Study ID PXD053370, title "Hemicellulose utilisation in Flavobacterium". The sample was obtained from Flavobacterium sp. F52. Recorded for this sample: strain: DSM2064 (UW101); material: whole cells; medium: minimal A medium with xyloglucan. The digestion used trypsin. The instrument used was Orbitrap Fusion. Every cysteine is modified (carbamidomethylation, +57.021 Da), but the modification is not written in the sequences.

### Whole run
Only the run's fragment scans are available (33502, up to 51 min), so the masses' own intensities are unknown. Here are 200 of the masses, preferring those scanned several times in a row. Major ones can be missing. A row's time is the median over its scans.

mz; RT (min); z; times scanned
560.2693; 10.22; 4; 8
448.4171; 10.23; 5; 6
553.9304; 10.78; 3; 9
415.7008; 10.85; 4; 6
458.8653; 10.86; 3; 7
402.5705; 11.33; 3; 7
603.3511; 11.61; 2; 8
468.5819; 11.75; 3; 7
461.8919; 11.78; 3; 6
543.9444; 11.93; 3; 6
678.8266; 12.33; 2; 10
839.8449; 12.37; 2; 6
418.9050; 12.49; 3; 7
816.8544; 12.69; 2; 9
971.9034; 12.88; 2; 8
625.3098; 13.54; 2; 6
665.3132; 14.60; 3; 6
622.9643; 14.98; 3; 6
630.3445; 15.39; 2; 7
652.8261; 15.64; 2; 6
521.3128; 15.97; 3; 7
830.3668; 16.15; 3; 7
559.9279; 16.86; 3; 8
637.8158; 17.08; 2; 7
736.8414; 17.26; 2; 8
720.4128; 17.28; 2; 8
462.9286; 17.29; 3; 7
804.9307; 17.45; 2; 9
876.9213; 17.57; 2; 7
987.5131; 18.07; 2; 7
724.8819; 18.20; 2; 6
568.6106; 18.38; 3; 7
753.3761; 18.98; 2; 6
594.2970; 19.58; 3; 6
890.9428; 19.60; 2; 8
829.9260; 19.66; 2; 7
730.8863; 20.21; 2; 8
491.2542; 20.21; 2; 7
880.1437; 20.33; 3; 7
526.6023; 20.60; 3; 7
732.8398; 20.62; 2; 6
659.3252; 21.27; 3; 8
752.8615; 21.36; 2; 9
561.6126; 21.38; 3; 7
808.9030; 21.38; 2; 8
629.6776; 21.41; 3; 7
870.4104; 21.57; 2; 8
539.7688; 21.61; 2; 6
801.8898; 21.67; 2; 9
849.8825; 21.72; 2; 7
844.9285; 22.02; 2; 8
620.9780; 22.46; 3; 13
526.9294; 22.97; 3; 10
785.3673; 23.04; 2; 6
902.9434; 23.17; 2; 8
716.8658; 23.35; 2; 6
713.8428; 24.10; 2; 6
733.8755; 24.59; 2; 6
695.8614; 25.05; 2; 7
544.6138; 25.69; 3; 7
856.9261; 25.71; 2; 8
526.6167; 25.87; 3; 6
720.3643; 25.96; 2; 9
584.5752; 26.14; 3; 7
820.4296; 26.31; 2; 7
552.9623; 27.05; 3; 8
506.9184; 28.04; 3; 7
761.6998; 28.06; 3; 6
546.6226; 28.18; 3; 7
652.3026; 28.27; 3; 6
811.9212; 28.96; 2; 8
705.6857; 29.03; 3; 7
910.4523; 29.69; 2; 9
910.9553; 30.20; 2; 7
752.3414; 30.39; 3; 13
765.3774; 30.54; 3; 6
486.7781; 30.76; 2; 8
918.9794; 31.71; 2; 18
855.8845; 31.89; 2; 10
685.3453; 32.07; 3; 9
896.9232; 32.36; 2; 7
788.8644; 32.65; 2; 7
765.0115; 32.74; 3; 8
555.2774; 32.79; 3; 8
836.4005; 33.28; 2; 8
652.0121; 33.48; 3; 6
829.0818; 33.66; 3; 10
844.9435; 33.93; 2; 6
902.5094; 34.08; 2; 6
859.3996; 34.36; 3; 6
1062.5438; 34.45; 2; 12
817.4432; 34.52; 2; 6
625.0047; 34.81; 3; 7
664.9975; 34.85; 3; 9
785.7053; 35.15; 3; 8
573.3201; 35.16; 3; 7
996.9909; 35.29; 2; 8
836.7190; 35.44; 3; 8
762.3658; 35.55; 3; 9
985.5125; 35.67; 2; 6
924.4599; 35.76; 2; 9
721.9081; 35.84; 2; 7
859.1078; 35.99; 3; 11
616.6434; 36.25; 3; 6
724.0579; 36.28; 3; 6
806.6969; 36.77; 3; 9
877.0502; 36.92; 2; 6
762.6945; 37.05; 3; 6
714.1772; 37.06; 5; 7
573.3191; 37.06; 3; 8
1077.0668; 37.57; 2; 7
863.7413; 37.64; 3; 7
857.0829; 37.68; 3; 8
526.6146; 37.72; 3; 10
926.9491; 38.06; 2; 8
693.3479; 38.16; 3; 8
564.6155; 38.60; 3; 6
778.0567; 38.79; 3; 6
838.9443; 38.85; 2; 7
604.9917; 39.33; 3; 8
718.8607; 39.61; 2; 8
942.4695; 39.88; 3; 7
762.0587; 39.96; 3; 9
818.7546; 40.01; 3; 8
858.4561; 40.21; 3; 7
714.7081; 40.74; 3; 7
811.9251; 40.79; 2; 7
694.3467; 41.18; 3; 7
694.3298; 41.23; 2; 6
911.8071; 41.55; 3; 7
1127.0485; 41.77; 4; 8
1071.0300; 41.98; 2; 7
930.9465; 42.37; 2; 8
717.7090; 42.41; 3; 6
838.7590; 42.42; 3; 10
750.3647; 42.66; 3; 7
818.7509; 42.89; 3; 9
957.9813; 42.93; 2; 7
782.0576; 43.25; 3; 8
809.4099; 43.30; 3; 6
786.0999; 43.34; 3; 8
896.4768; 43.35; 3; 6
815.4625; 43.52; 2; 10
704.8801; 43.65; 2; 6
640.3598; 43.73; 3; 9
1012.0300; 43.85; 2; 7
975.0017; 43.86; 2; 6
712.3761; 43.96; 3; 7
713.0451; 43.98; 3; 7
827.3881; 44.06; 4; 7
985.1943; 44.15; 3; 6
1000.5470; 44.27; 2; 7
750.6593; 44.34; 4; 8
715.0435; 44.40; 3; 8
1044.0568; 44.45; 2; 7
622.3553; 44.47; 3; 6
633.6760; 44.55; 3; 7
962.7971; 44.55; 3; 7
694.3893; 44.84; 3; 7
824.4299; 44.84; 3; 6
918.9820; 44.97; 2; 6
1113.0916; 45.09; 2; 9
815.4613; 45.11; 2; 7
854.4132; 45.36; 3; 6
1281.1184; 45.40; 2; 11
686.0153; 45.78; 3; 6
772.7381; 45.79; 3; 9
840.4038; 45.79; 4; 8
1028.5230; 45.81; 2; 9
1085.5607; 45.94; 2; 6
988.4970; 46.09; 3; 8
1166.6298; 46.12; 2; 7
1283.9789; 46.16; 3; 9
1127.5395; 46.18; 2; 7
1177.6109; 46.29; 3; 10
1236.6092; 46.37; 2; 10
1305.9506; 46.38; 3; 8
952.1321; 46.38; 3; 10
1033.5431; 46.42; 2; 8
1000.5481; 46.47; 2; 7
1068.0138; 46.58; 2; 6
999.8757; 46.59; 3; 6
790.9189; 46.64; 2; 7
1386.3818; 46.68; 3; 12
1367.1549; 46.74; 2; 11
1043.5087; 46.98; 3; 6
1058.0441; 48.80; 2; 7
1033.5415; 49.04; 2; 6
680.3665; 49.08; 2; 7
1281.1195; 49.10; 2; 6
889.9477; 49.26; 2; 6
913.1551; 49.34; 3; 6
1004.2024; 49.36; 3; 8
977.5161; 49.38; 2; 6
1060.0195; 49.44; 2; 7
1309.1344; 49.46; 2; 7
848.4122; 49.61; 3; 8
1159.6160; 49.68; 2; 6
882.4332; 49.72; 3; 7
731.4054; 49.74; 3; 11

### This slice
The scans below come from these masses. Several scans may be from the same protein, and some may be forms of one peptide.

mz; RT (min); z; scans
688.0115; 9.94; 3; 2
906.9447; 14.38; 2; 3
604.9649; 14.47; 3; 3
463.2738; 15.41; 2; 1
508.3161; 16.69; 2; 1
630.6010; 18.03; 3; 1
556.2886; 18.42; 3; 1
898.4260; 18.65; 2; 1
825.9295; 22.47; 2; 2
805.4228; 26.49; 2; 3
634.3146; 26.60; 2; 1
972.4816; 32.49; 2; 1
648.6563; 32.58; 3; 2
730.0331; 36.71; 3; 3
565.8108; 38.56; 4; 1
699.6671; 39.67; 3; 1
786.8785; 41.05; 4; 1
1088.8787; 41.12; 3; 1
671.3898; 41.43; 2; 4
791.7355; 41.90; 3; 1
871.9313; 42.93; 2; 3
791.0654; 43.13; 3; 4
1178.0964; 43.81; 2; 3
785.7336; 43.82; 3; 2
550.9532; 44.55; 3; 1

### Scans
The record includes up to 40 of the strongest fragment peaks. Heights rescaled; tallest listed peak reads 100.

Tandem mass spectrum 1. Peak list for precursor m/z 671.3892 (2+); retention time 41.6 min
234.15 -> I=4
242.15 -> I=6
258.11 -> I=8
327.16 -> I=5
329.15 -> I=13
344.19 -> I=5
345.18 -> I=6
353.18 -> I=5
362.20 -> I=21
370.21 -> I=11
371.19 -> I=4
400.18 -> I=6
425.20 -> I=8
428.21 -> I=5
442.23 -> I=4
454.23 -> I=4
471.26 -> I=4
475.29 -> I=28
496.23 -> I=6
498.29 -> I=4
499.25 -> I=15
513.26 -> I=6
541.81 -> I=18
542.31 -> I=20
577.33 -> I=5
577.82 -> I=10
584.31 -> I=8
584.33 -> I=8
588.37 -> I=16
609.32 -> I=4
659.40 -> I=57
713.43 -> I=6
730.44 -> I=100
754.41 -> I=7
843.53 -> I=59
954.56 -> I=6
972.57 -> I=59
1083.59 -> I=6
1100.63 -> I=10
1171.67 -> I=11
Likeliest peptide: AVAQEIAALIQSK
Match confidence: 0.99
Marked peaks:
y7: 730.44
y9: 972.57
y8: 843.53
y6: 659.40
y4: 475.29
y3: 362.20
y10-H2O^2 M+1: 542.31
y10-H2O^2: 541.81
y5: 588.37
b5: 499.25
int AQE: 329.15
y11: 1171.67
b4: 370.21
y10: 1100.63
y11-NH3^2: 577.82
int QE: 258.11
b8: 754.41
y10-NH3: 1083.59
b3: 242.15
y3-NH3: 345.18
y9-H2O: 954.56
y3-H2O: 344.19
y11-H2O^2: 577.33
b4-NH3: 353.18
int QEI: 371.19
a5: 471.26

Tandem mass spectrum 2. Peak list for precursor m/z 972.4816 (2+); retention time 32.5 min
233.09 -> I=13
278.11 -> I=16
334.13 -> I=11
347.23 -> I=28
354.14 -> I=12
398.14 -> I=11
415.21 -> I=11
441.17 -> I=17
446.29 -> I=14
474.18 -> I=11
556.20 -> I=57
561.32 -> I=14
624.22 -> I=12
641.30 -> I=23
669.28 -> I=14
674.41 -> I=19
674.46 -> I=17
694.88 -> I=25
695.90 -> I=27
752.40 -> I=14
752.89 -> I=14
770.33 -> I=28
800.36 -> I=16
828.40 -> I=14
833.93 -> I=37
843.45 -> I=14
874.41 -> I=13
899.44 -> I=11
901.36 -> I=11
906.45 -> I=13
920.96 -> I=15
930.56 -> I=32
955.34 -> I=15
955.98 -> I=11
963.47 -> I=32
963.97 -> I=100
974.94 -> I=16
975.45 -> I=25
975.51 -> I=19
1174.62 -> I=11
Likeliest peptide: NYYDLTEDQKIDVLSK
Match confidence: 0.99
Marked peaks:
precursor-NH3^2: 963.97
b4: 556.20
y14^2: 833.93
y8: 930.56
precursor-H2O^2: 963.47
y3: 347.23
b6: 770.33
y12^2: 694.88
y6: 674.41
b3: 441.17
b2: 278.11
b5: 669.28
y5: 561.32
y13^2: 752.40
y15-H2O^2: 906.45
y10: 1174.62
b15^2: 899.44
int TEDQ: 474.18

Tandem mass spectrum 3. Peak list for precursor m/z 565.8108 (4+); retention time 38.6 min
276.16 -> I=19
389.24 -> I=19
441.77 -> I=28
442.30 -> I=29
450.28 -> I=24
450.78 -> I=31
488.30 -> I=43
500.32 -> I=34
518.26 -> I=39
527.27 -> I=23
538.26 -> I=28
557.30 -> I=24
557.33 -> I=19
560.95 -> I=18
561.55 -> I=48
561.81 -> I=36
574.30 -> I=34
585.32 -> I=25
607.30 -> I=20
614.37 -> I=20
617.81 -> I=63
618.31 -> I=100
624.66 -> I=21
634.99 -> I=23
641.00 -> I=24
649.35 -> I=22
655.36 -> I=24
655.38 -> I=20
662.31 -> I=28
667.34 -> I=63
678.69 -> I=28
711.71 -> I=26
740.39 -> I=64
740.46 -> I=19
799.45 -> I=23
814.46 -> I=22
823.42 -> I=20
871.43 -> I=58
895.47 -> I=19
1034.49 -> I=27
Likeliest peptide: KVITKDEIVSLYMDHVLEK
Match confidence: 0.99
Marked peaks:
y6: 740.39
y11^2: 667.34
y10^2: 617.81
y7: 871.43
precursor-NH3^4: 561.55
y4: 488.30
precursor-NH3^4 M+1: 561.81
y9^2: 574.30
b4: 442.30
y8: 1034.49
b7: 814.46
b16^3: 624.66
y3: 389.24
y2: 276.16
b10^2: 557.33

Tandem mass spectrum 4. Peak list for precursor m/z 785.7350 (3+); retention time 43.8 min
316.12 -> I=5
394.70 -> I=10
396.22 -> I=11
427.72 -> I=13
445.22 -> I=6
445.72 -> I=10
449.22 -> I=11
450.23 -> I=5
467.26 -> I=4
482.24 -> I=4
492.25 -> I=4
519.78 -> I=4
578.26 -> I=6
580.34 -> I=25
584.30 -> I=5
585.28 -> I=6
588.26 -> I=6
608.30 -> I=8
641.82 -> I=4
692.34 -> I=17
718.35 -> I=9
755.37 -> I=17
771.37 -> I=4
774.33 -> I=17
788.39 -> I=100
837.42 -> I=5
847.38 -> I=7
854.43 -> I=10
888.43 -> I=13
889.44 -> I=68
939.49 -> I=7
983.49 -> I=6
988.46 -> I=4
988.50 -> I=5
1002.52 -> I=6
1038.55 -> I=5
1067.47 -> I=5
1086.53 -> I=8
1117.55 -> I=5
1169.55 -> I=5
Likeliest peptide: ALPANLPDFVEADITPLEMGNK
Match confidence: 0.90
Source protein: Large ribosomal subunit protein bL25 (rplY, A0A444W231, Flavobacterium anhuiense)
Marked peaks:
y7: 788.39
y8: 889.44
b6: 580.34
y16^2: 888.43
y4: 449.22
int LPAN: 396.22
y7^2: 394.70
int PANLPD: 608.30
b9: 939.49
y5: 578.26
y9: 1002.52
y8^2: 445.22
int PDFVE: 588.26
b5-NH3: 450.23
y10: 1117.55
b10: 1038.55
y7-NH3: 771.37
b5: 467.26

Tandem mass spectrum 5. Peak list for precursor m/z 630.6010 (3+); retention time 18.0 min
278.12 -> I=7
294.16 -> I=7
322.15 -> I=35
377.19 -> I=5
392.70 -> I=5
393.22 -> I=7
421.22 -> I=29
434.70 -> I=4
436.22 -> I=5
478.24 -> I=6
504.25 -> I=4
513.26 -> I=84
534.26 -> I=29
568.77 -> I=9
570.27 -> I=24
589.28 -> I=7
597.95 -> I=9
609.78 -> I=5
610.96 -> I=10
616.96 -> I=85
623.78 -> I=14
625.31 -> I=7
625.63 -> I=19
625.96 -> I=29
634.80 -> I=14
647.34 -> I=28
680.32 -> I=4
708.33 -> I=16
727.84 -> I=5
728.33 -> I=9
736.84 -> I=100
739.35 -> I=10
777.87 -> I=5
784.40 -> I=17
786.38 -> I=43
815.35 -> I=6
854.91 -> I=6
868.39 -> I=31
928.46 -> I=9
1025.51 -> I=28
Likeliest peptide: MENDNEKNTAEFYER
Match confidence: 0.60
Runners-up: PDWATSKVGCSM(ox)LSCSS with an M+1 precursor (prob. 0.15); anything else (prob. 0.25)
Another sequence also explains some of the peaks.
Marked peaks (top candidate):
y9-H2O^2: 570.27
y10-H2O^2: 634.80
y13^2: 815.35

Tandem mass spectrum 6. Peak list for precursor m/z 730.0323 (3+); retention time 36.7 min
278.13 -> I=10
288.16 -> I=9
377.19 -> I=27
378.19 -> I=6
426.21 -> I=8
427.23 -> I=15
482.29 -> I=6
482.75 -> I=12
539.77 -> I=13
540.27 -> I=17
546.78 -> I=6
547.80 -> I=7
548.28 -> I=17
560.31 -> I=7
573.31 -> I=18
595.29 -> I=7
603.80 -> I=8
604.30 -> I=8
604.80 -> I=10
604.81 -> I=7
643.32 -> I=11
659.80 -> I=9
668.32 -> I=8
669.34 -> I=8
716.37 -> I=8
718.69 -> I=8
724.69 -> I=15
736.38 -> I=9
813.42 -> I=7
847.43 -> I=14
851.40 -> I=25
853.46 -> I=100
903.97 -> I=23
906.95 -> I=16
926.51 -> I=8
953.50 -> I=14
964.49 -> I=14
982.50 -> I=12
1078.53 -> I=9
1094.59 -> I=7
Likeliest peptide: no reliable match

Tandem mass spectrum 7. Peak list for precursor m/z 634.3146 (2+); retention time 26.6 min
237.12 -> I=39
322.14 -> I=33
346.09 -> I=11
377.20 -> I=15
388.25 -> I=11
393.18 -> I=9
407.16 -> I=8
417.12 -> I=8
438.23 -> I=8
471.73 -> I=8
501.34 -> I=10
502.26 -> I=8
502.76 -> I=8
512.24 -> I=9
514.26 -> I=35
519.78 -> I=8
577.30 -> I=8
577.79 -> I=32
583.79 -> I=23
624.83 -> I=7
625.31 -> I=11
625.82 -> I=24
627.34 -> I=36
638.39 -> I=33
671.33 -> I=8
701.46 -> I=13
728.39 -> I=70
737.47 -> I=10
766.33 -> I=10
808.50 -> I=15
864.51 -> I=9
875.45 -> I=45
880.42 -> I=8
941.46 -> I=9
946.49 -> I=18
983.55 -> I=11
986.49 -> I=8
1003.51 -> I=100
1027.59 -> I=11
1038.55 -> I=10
Likeliest peptide: TYGAFTIHAMR
Match confidence: 0.99
Marked peaks:
y9: 1003.51
y6: 728.39
y7: 875.45
a2: 237.12
y5: 627.34
y4: 514.26
b3: 322.14
y10^2: 583.79
y8: 946.49
y3: 377.20
precursor-H2O^2: 625.31
b4: 393.18
y9^2 M+1: 502.76
y7^2: 438.23
y9-NH3: 986.49
y9^2: 502.26
Probable second peptide in the scan: LDDDAVHLLQK [z=2] - y4 501.34, y5 638.39, y6 737.47, b7 766.33, y7 808.50, y9 1038.55

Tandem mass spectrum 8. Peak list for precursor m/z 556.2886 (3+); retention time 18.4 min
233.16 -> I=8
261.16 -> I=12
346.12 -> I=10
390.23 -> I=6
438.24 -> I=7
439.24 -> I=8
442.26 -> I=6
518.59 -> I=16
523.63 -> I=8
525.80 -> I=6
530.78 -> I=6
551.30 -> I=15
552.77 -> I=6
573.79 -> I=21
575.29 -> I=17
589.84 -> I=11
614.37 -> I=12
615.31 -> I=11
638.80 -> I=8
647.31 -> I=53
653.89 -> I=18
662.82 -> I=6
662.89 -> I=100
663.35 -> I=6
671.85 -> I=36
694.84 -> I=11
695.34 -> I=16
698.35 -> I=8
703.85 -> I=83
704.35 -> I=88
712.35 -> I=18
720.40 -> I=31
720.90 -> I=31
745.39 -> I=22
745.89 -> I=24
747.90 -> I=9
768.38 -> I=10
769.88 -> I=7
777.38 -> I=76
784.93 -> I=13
Likeliest peptide: IFLM(ox)SPLHHHYQK
Match confidence: 0.99
Source protein: Phospho-N-acetylmuramoyl-pentapeptide-transferase (mraY, A0A444W1G8, Flavobacterium anhuiense)
Marked peaks:
y11^2 M+1: 704.35
y11^2: 703.85
y12^2: 777.38
y10^2: 647.31
y11-CH4SO^2: 671.85
y12-CH4SO^2 M+1: 745.89
y12-CH4SO^2: 745.39
y9^2: 573.79
y5: 712.35
y4: 575.29
y11-NH3^2: 695.34
y12^3: 518.59
b2: 261.16
y11-H2O^2: 694.84
b10^2: 615.31
y12-H2O^2: 768.38
y10-NH3^2: 638.80
a2: 233.16
y3: 438.24

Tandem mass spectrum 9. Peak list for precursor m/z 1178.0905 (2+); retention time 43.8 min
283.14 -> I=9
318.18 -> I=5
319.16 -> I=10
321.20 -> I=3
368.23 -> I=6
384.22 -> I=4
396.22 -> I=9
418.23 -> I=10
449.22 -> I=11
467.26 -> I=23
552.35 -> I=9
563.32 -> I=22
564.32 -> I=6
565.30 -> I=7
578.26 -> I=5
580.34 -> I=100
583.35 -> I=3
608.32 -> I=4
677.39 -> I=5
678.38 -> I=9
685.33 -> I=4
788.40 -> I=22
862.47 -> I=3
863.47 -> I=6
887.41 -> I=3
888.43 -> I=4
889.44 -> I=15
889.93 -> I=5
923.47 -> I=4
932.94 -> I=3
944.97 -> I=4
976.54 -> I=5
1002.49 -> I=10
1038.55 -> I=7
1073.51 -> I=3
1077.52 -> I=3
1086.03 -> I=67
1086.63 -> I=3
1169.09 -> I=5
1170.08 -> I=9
The same neutral mass as scan 4, in a different charge state and at about the same time. Shared peaks include scan 4's b5, b6, b10, y4, y5, y7, y8 and y16^2.
Likeliest peptide: ALPANLPDFVEADITPLEMGNK
Match confidence: 0.90
Source protein: Large ribosomal subunit protein bL25 (rplY, A0A444W231, Flavobacterium anhuiense)
Marked peaks:
b6: 580.34
y20^2: 1086.03
b5: 467.26
b6-NH3: 563.32
y7: 788.40
y8: 889.44
y4: 449.22
int PAN: 283.14
a6: 552.35
int LPAN: 396.22
b10: 1038.55
y5: 578.26
precursor-H2O^2: 1169.09
y3: 318.18
b7: 677.39
y16^2: 888.43
y17^2: 944.97
y20-NH3^2: 1077.52

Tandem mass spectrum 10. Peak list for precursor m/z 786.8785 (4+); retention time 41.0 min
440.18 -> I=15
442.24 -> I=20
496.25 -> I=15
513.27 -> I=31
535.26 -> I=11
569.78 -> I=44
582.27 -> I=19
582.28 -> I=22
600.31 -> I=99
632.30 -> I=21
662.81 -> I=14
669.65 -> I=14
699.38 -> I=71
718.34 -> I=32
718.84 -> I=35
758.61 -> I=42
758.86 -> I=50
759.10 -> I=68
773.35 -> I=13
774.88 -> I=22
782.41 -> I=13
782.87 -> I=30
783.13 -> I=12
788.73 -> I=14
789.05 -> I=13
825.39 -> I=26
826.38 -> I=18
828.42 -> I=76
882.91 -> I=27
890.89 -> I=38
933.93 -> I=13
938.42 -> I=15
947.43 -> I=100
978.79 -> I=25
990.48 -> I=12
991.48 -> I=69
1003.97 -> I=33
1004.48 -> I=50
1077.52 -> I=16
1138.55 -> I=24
Likeliest peptide: LPNVELMHNDSGQITDEIFYEVSAGHTK
Match confidence: 0.99
Marked peaks:
b17^2: 947.43
y6: 600.31
y8: 828.42
y7: 699.38
y9: 991.48
y27^4 M+2: 759.10
b18^2 M+1: 1004.48
y27^4 M+1: 758.86
y10^2: 569.78
y27^4: 758.61
b13^2 M+1: 718.84
b18^2: 1003.97
b13^2: 718.34
y5: 513.27
b16^2: 882.91
b15^2: 825.39
y26^3: 978.79
y10: 1138.55
b14^2: 774.88
b10^2: 582.28
y4: 442.24
b19^2: 1077.52
y9^2: 496.25
b17-H2O^2: 938.42

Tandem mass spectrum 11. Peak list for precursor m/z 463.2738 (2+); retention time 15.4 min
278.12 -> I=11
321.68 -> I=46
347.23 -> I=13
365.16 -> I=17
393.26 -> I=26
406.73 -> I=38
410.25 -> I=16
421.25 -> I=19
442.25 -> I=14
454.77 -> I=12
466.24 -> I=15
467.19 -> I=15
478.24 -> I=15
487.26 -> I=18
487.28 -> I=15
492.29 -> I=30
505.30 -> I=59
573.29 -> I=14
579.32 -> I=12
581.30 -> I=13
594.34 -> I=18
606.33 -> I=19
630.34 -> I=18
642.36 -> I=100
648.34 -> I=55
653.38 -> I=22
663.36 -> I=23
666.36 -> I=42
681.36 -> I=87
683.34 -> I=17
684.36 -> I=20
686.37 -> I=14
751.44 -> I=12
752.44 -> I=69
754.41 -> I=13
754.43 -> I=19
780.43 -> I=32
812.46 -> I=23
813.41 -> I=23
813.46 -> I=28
Likeliest peptide: LGLHASSIK
Match confidence: 0.99
Marked peaks:
y6: 642.36
y5: 505.30
b7-H2O: 648.34
y6^2: 321.68
b7: 666.36
y8^2: 406.73
b5: 492.29
a4: 393.26
y8: 812.46
b4: 421.25
b6: 579.32

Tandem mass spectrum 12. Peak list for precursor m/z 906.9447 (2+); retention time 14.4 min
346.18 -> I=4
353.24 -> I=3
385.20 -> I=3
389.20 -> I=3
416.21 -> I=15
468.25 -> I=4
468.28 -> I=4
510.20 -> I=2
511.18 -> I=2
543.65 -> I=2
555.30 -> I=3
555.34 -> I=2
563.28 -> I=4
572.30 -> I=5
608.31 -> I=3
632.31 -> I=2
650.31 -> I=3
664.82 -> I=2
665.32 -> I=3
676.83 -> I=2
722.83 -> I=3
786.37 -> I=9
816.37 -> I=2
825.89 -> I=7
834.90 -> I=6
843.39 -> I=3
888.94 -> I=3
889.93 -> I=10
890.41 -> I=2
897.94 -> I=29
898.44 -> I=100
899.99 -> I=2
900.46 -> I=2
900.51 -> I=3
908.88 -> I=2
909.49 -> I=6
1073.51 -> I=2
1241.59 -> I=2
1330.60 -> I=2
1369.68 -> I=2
Likeliest peptide: QLKDSPAHATNSFPGDK
Match confidence: 0.90
Marked peaks:
precursor-NH3^2: 898.44
precursor-H2O^2: 897.94
y4: 416.21
y15^2: 786.37
b5: 572.30
y5: 563.28
b4-NH3: 468.25
y6: 650.31
y13^2 M+1: 665.32
y10: 1073.51
y6-H2O: 632.31
y12: 1241.59
y13^2: 664.82

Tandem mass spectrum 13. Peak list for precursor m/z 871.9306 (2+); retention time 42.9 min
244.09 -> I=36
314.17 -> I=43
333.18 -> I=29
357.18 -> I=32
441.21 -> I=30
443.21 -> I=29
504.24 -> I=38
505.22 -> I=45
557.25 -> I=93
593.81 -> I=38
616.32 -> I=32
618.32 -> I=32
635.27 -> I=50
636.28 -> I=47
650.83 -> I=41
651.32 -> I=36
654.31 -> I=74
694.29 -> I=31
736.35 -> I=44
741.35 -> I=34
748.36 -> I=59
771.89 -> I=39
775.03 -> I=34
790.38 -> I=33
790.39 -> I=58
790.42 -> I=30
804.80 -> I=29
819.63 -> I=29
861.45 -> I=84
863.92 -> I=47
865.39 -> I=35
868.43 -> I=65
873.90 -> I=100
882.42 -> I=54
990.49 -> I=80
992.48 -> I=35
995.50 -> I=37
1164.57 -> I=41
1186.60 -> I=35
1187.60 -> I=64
Likeliest peptide: EALENPVELLMNGDAK
Match confidence: 0.98
Marked peaks:
b5: 557.25
y8: 861.45
y9: 990.49
b6: 654.31
y7: 748.36
b8: 882.42
y6: 635.27
b7-NH3: 736.35
b3: 314.17
y12^2: 650.83
y14^2: 771.89
y5: 504.24
y11^2: 593.81
b9: 995.50
b8-NH3: 865.39
y11: 1186.60
int LEN: 357.18
y3: 333.18
b4: 443.21

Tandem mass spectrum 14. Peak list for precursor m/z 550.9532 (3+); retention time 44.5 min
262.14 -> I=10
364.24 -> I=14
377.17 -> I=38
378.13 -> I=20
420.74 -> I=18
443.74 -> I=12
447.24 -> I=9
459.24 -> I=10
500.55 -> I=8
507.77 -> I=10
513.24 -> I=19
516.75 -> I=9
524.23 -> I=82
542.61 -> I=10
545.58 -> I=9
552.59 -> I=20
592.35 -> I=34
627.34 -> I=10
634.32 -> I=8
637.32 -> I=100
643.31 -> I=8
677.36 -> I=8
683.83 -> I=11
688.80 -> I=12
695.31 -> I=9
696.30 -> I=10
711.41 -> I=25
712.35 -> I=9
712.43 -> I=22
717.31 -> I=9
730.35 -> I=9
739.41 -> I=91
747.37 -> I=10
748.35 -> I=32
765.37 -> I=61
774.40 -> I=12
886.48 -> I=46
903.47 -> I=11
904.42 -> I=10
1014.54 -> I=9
Likeliest peptide: ILHIDFFQLFDDK
Match confidence: 0.99
Source protein: Large ribosomal subunit protein bL25 (rplY, A0A444W231, Flavobacterium anhuiense)
Marked peaks:
y5: 637.32
b6: 739.41
y4: 524.23
y6: 765.37
b7: 886.48
y3: 377.17
b5: 592.35
y6-NH3: 748.35
int FDD: 378.13
b3: 364.24
b7^2: 443.74
y2: 262.14
y6-H2O: 747.37
b8^2: 507.77
b8: 1014.54

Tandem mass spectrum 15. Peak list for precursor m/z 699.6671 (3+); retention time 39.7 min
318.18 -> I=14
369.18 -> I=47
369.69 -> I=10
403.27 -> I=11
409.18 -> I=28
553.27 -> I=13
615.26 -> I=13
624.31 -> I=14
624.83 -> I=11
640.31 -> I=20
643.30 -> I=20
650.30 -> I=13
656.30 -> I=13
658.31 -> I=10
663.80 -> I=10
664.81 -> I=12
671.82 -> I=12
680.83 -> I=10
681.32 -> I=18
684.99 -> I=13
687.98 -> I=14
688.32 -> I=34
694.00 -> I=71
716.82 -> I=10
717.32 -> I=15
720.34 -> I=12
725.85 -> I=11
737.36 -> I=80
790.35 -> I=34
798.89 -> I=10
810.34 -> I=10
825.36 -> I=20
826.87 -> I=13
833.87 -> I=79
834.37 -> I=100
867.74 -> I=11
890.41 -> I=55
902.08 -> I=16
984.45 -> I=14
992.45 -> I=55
Likeliest peptide: LGFLSFGHWSNNPSYQSR
Match confidence: 0.99
Marked peaks:
y7-NH3: 834.37
y6: 737.36
y14^2: 833.87
precursor-NH3^3: 694.00
y15^2: 890.41
y17^2: 992.45
y6^2: 369.18
y13^2: 790.35
y11^2: 688.32
y5: 640.31
y14-NH3^2: 825.36
b3: 318.18
y4: 553.27
b12-H2O^2: 671.82
y12^2: 716.82
b12^2: 680.83

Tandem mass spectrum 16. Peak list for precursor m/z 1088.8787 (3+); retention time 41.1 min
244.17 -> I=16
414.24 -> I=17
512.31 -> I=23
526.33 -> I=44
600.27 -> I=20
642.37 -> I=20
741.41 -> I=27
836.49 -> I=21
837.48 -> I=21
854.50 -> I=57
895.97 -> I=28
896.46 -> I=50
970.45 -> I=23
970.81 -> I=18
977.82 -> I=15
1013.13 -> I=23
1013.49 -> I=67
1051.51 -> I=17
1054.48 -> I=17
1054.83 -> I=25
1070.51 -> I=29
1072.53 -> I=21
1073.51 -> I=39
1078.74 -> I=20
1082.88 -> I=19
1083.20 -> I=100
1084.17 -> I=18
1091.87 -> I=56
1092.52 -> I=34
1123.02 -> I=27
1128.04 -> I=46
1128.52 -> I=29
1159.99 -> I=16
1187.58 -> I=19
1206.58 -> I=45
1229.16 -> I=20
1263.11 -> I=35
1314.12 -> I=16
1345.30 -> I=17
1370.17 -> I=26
Likeliest peptide: LIEGINTLGVDM(ox)SDPNSQDDIVVSELHIPK
Match confidence: 0.60
Runners-up: anything else (prob. 0.40)
Marked peaks:
precursor-NH3^3: 1083.20
b8: 854.50
y20^2: 1128.04
b5: 526.33
y19^2: 1070.51
y16^2: 895.97
b7: 741.41
y25^2: 1370.17
b8-H2O: 836.49
b8-NH3: 837.48
precursor-H2O^3: 1082.88
y2: 244.17

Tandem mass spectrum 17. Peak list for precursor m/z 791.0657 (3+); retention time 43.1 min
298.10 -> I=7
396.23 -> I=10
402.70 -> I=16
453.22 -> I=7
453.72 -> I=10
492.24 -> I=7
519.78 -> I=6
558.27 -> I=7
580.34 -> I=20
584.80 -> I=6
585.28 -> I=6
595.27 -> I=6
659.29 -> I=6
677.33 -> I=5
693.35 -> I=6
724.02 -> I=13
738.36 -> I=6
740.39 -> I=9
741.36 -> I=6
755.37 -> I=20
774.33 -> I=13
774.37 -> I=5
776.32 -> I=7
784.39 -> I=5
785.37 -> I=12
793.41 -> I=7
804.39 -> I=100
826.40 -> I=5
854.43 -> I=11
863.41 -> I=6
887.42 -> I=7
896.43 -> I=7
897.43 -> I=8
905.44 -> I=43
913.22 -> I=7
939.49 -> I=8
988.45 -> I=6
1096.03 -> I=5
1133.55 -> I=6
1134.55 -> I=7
Relative to scan 4, this peptide measures about 15.99 Da heavier. Recurring here: scan 4's b6 and b9. Moved by the same mass, divided by the ion's charge: that scan's y7 to 804.39, y7^2 to 402.70, y8 to 905.44, y8^2 to 453.22, y10 to 1133.55.
Likeliest peptide: ALPANLPDFVEADITPLEM(ox)GNK
Match confidence: 0.60
Runners-up: anything else (prob. 0.40)
Source protein: Large ribosomal subunit protein bL25 (rplY, A0A444W231, Flavobacterium anhuiense), if the peptide is right
Marked peaks:
y7: 804.39
y8: 905.44
b6: 580.34
y7^2: 402.70
int LPAN: 396.23
y7-CH4SO: 740.39
b9: 939.49
y10 M+1: 1134.55
y8^2: 453.22
y16^2: 896.43
y10-H2O^2: 558.27
y8-H2O: 887.42
y10: 1133.55

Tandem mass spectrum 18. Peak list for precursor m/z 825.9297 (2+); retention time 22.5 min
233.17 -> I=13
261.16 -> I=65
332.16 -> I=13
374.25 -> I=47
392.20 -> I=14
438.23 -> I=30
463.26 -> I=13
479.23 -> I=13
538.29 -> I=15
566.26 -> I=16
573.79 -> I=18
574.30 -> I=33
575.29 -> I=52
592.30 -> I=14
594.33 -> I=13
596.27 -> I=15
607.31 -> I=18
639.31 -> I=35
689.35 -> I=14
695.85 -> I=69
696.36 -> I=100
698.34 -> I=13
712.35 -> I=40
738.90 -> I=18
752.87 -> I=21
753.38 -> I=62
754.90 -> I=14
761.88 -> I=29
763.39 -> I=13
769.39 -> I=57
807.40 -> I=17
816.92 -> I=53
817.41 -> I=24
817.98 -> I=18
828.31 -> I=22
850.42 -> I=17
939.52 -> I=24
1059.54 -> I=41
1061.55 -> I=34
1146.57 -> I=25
Compared with scan 8, this peptide measures about 16.00 Da lighter. Recurring here: scan 8's b2, y3, y4, y5 and y9^2. Shifted by that mass, divided by the ion's charge: scan 8's b10^2 to 607.31, y10^2 to 639.31, y11^2 to 695.85, y12^2 to 769.39.
Likeliest peptide: IFLMSPLHHHYQK
Match confidence: 0.99
Source protein: Phospho-N-acetylmuramoyl-pentapeptide-transferase (mraY, A0A444W1G8, Flavobacterium anhuiense)
Marked peaks:
y11^2 M+1: 696.36
y11^2: 695.85
b2: 261.16
y12^2: 769.39
precursor-H2O^2: 816.92
y4: 575.29
b3: 374.25
y8: 1059.54
y5: 712.35
y10^2: 639.31
b5-H2O: 574.30
y3: 438.23
y9: 1146.57
b8: 939.52
precursor-NH3^2: 817.41
b12^2: 752.87
y9^2: 573.79
b10^2: 607.31
int FLM: 392.20
b5: 592.30
a2: 233.17
int LMS: 332.16
int FLMS: 479.23

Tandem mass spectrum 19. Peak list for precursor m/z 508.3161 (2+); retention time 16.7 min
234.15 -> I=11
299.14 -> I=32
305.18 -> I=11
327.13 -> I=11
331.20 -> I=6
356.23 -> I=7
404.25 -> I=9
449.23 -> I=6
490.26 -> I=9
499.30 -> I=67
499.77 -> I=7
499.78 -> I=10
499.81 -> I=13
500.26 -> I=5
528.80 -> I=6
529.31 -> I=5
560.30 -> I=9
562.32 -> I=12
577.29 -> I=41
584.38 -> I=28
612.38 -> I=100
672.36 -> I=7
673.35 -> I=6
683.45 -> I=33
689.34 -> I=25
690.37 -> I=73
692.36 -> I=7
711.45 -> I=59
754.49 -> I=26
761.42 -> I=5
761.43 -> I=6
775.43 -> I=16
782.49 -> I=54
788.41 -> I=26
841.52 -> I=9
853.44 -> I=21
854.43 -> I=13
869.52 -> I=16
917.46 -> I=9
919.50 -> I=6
Likeliest peptide: RASLAIVASK
Match confidence: 0.99
Marked peaks:
b6: 612.38
b5: 499.30
b7: 711.45
b8: 782.49
a7: 683.45
a6: 584.38
a8: 754.49
b9: 869.52
precursor-NH3^2: 499.81
y2: 234.15
y3: 305.18
y4: 404.25
y9-H2O: 841.52
b7^2: 356.23
Probable second peptide in the scan: YYLSTQNK [z=2] - b2 327.13, y4 490.26, y5 577.29, y6 690.37, y7 853.44

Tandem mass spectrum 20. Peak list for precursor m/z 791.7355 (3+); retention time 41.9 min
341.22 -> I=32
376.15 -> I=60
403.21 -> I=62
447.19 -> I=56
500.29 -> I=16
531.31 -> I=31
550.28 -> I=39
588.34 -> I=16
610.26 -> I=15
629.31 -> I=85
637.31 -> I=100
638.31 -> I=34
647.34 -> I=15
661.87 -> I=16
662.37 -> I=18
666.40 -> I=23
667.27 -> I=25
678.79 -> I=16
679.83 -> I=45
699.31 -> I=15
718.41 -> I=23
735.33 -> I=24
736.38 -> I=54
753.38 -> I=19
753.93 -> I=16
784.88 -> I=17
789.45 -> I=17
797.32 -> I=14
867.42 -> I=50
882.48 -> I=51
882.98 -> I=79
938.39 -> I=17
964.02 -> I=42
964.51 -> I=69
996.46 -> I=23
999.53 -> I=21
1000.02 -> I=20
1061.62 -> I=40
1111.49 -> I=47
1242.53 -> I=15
Likeliest peptide: DPYAYGEAAIFNPGQLHLLQR
Match confidence: 0.99
Marked peaks:
y16^2 M+1: 882.98
y17^2 M+1: 964.51
b3: 376.15
b4: 447.19
y16^2: 882.48
y17^2: 964.02
y9: 1061.62
y9^2: 531.31
b6: 667.27
y5: 666.40
y12^2: 718.41
y18^2: 999.53
y11^2 M+1: 662.37
y14^2: 789.45
b9: 938.39
y10^2: 588.34
y11^2: 661.87
y13^2: 753.93
b5: 610.26

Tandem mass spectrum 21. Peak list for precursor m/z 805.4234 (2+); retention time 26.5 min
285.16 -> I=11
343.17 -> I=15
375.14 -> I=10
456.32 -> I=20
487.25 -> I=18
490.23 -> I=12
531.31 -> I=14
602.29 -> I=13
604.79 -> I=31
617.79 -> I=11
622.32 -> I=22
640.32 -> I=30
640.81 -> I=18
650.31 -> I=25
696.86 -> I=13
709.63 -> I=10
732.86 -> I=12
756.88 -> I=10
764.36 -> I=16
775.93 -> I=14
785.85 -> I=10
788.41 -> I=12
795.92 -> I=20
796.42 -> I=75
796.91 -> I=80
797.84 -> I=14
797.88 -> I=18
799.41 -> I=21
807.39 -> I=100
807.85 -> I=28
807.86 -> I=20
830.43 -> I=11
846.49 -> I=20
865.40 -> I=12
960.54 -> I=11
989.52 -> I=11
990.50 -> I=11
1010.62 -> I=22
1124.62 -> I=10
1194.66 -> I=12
Likeliest peptide: KATDAYNTTIEAIAK
Match confidence: 0.99
Marked peaks:
precursor-NH3^2: 796.91
precursor-H2O^2: 796.42
b11^2: 604.79
b12^2: 640.32
b6: 650.31
a6: 622.32
y8: 846.49
b5: 487.25
b7: 764.36
y5: 531.31
b13^2: 696.86
y14-NH3^2: 732.86
y11: 1194.66
b8: 865.40
y9: 960.54

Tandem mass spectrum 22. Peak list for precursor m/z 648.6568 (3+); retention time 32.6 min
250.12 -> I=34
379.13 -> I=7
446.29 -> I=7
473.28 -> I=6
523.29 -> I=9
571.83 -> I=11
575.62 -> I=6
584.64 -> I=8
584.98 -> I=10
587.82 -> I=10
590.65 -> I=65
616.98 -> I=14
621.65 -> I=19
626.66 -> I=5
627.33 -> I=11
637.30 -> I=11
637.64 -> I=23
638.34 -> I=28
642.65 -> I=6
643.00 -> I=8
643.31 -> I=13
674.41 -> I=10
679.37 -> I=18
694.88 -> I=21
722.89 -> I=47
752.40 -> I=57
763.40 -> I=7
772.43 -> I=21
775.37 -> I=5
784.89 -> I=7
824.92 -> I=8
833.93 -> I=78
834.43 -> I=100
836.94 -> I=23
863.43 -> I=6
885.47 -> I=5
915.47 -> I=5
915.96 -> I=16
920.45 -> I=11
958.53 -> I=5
Same neutral mass as scan 2, in a different charge state and at about the same time. Recurring here: scan 2's y6, y12^2, y13^2 and y14^2.
Likeliest peptide: NYYDLTEDQKIDVLSK
Match confidence: 0.99
Marked peaks:
y14^2 M+1: 834.43
y14^2: 833.93
y13^2: 752.40
a2: 250.12
y11^2: 638.34
y12^2: 694.88
y10^2: 587.82
y6: 674.41
y9^2: 523.29
y14-H2O^2: 824.92
y4: 446.29
precursor-H2O^3: 642.65

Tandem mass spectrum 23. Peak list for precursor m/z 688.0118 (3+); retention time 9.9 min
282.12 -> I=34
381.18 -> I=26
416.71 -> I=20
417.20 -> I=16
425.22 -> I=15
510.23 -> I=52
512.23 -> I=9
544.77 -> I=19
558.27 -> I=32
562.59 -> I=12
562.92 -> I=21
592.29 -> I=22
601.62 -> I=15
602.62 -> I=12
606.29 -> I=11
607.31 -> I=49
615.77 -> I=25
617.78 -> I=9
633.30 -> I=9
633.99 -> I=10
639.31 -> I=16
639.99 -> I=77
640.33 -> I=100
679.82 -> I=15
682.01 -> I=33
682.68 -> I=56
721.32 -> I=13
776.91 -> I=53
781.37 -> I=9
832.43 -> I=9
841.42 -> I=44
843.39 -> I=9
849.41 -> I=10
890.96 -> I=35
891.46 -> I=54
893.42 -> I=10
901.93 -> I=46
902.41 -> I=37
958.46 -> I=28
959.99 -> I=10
Likeliest peptide: SGHVEPNKHEDKNSGSVLK
Match confidence: 0.99
Marked peaks:
y17^3 M+1: 640.33
y17^3: 639.99
y16^2 M+1: 891.46
y14^2: 776.91
b5: 510.23
y11^2: 607.31
b17^2: 901.93
y15^2: 841.42
y16^2: 890.96
b3: 282.12
precursor-H2O^3: 682.01
b10^2: 558.27
b18^2: 958.46
b4: 381.18
b11^2: 615.77
b8-NH3^2: 416.71
b8^2: 425.22
b12^2: 679.82
b7: 721.32
b17-NH3^2: 893.42
b8: 849.41
b16-H2O^2: 843.39
y15-H2O^2: 832.43

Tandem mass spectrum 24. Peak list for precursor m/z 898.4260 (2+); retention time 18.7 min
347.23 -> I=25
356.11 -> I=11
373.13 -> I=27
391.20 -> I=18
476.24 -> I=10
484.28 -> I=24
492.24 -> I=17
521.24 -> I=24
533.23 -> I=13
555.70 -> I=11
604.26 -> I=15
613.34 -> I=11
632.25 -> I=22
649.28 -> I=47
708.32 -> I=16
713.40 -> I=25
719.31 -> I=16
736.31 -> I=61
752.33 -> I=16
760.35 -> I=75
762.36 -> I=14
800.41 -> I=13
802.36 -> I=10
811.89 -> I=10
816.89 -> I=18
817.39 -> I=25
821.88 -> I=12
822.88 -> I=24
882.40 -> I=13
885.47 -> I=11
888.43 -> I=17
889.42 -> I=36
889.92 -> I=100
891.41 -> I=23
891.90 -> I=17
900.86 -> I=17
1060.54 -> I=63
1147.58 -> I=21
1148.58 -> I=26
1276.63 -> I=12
Likeliest peptide: YLNEESPYSTQHSIK
Match confidence: 0.99
Marked peaks:
precursor-NH3^2: 889.92
y13^2: 760.35
y9: 1060.54
b6: 736.31
b5: 649.28
precursor-H2O^2: 889.42
int NEE: 373.13
y10 M+1: 1148.58
y3: 347.23
y6: 713.40
y14^2 M+1: 817.39
y4: 484.28
b5-NH3: 632.25
y10: 1147.58
b3: 391.20
y14^2: 816.89
a6: 708.32
y7: 800.41
y11: 1276.63

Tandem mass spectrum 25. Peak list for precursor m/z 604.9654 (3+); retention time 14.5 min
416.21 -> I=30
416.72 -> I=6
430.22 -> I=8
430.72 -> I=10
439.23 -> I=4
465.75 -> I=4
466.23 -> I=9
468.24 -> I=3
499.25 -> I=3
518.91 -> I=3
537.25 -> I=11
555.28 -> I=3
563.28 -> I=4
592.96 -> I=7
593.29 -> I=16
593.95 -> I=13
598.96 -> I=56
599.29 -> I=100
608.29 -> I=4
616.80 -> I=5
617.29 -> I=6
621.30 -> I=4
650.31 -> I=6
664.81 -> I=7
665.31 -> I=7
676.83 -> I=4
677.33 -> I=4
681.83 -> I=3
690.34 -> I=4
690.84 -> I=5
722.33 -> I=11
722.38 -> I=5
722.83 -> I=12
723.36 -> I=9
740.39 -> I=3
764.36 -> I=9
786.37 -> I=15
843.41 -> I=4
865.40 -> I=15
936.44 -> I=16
Same neutral mass as scan 12, in a different charge state and at about the same time. Recurring here: scan 12's y4, y5, y6, y13^2 and y15^2.
Likeliest peptide: QLKDSPAHATNSFPGDK
Match confidence: 0.99
Marked peaks:
precursor-NH3^3: 599.29
precursor-H2O^3: 598.96
y4: 416.21
y9: 936.44
y8: 865.40
y15^2: 786.37
y14^2 M+1: 722.83
y14^2: 722.33
y10^2: 537.25
b8-NH3^2: 430.72
b7-NH3: 723.36
y7: 764.36
b9-NH3^2: 466.23
b8-H2O^2: 430.22
y13^2 M+1: 665.31
y13^2: 664.81
b12-NH3^2: 617.29
y6: 650.31
b7-H2O: 722.38
b13-NH3^2: 690.84
b12-H2O^2: 616.80
y5: 563.28
b13-H2O^2: 690.34
b8^2: 439.23
b9-H2O^2: 465.75
y12^2: 621.30
b5-NH3: 555.28
b4-NH3: 468.24
b7: 740.39

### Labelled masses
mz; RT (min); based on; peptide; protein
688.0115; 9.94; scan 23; SGHVEPNKHEDKNSGSVLK; -
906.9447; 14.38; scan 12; QLKDSPAHATNSFPGDK; -
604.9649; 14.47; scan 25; QLKDSPAHATNSFPGDK; -
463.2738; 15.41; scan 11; LGLHASSIK; -
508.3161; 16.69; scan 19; RASLAIVASK; -
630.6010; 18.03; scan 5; MENDNEKNTAEFYER (uncertain); -
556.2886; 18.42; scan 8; IFLM(ox)SPLHHHYQK; mraY
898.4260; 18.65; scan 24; YLNEESPYSTQHSIK; -
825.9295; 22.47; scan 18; IFLMSPLHHHYQK; mraY
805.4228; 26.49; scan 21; KATDAYNTTIEAIAK; -
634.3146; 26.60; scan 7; TYGAFTIHAMR; -
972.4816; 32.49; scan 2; NYYDLTEDQKIDVLSK; -
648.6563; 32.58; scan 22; NYYDLTEDQKIDVLSK; -
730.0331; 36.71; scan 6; not assigned; -
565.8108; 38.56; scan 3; KVITKDEIVSLYMDHVLEK; -
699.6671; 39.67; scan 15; LGFLSFGHWSNNPSYQSR; -
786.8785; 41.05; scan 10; LPNVELMHNDSGQITDEIFYEVSAGHTK; -
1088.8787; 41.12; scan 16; LIEGINTLGVDM(ox)SDPNSQDDIVVSELHIPK (uncertain); -
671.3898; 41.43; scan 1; AVAQEIAALIQSK; -
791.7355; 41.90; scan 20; DPYAYGEAAIFNPGQLHLLQR; -
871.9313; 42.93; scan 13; EALENPVELLMNGDAK; -
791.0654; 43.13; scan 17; ALPANLPDFVEADITPLEM(ox)GNK (uncertain); rplY, if the peptide is right
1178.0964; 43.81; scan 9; ALPANLPDFVEADITPLEMGNK; rplY
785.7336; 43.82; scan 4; ALPANLPDFVEADITPLEMGNK; rplY
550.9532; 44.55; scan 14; ILHIDFFQLFDDK; rplY

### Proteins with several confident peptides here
- Scans 4, 9 and 14: 2 peptides of Large ribosomal subunit protein bL25 (rplY, A0A444W231, Flavobacterium anhuiense). These scans cover residues 86-98 and 132-153 of its 203 residues. Scan 17 may belong here too.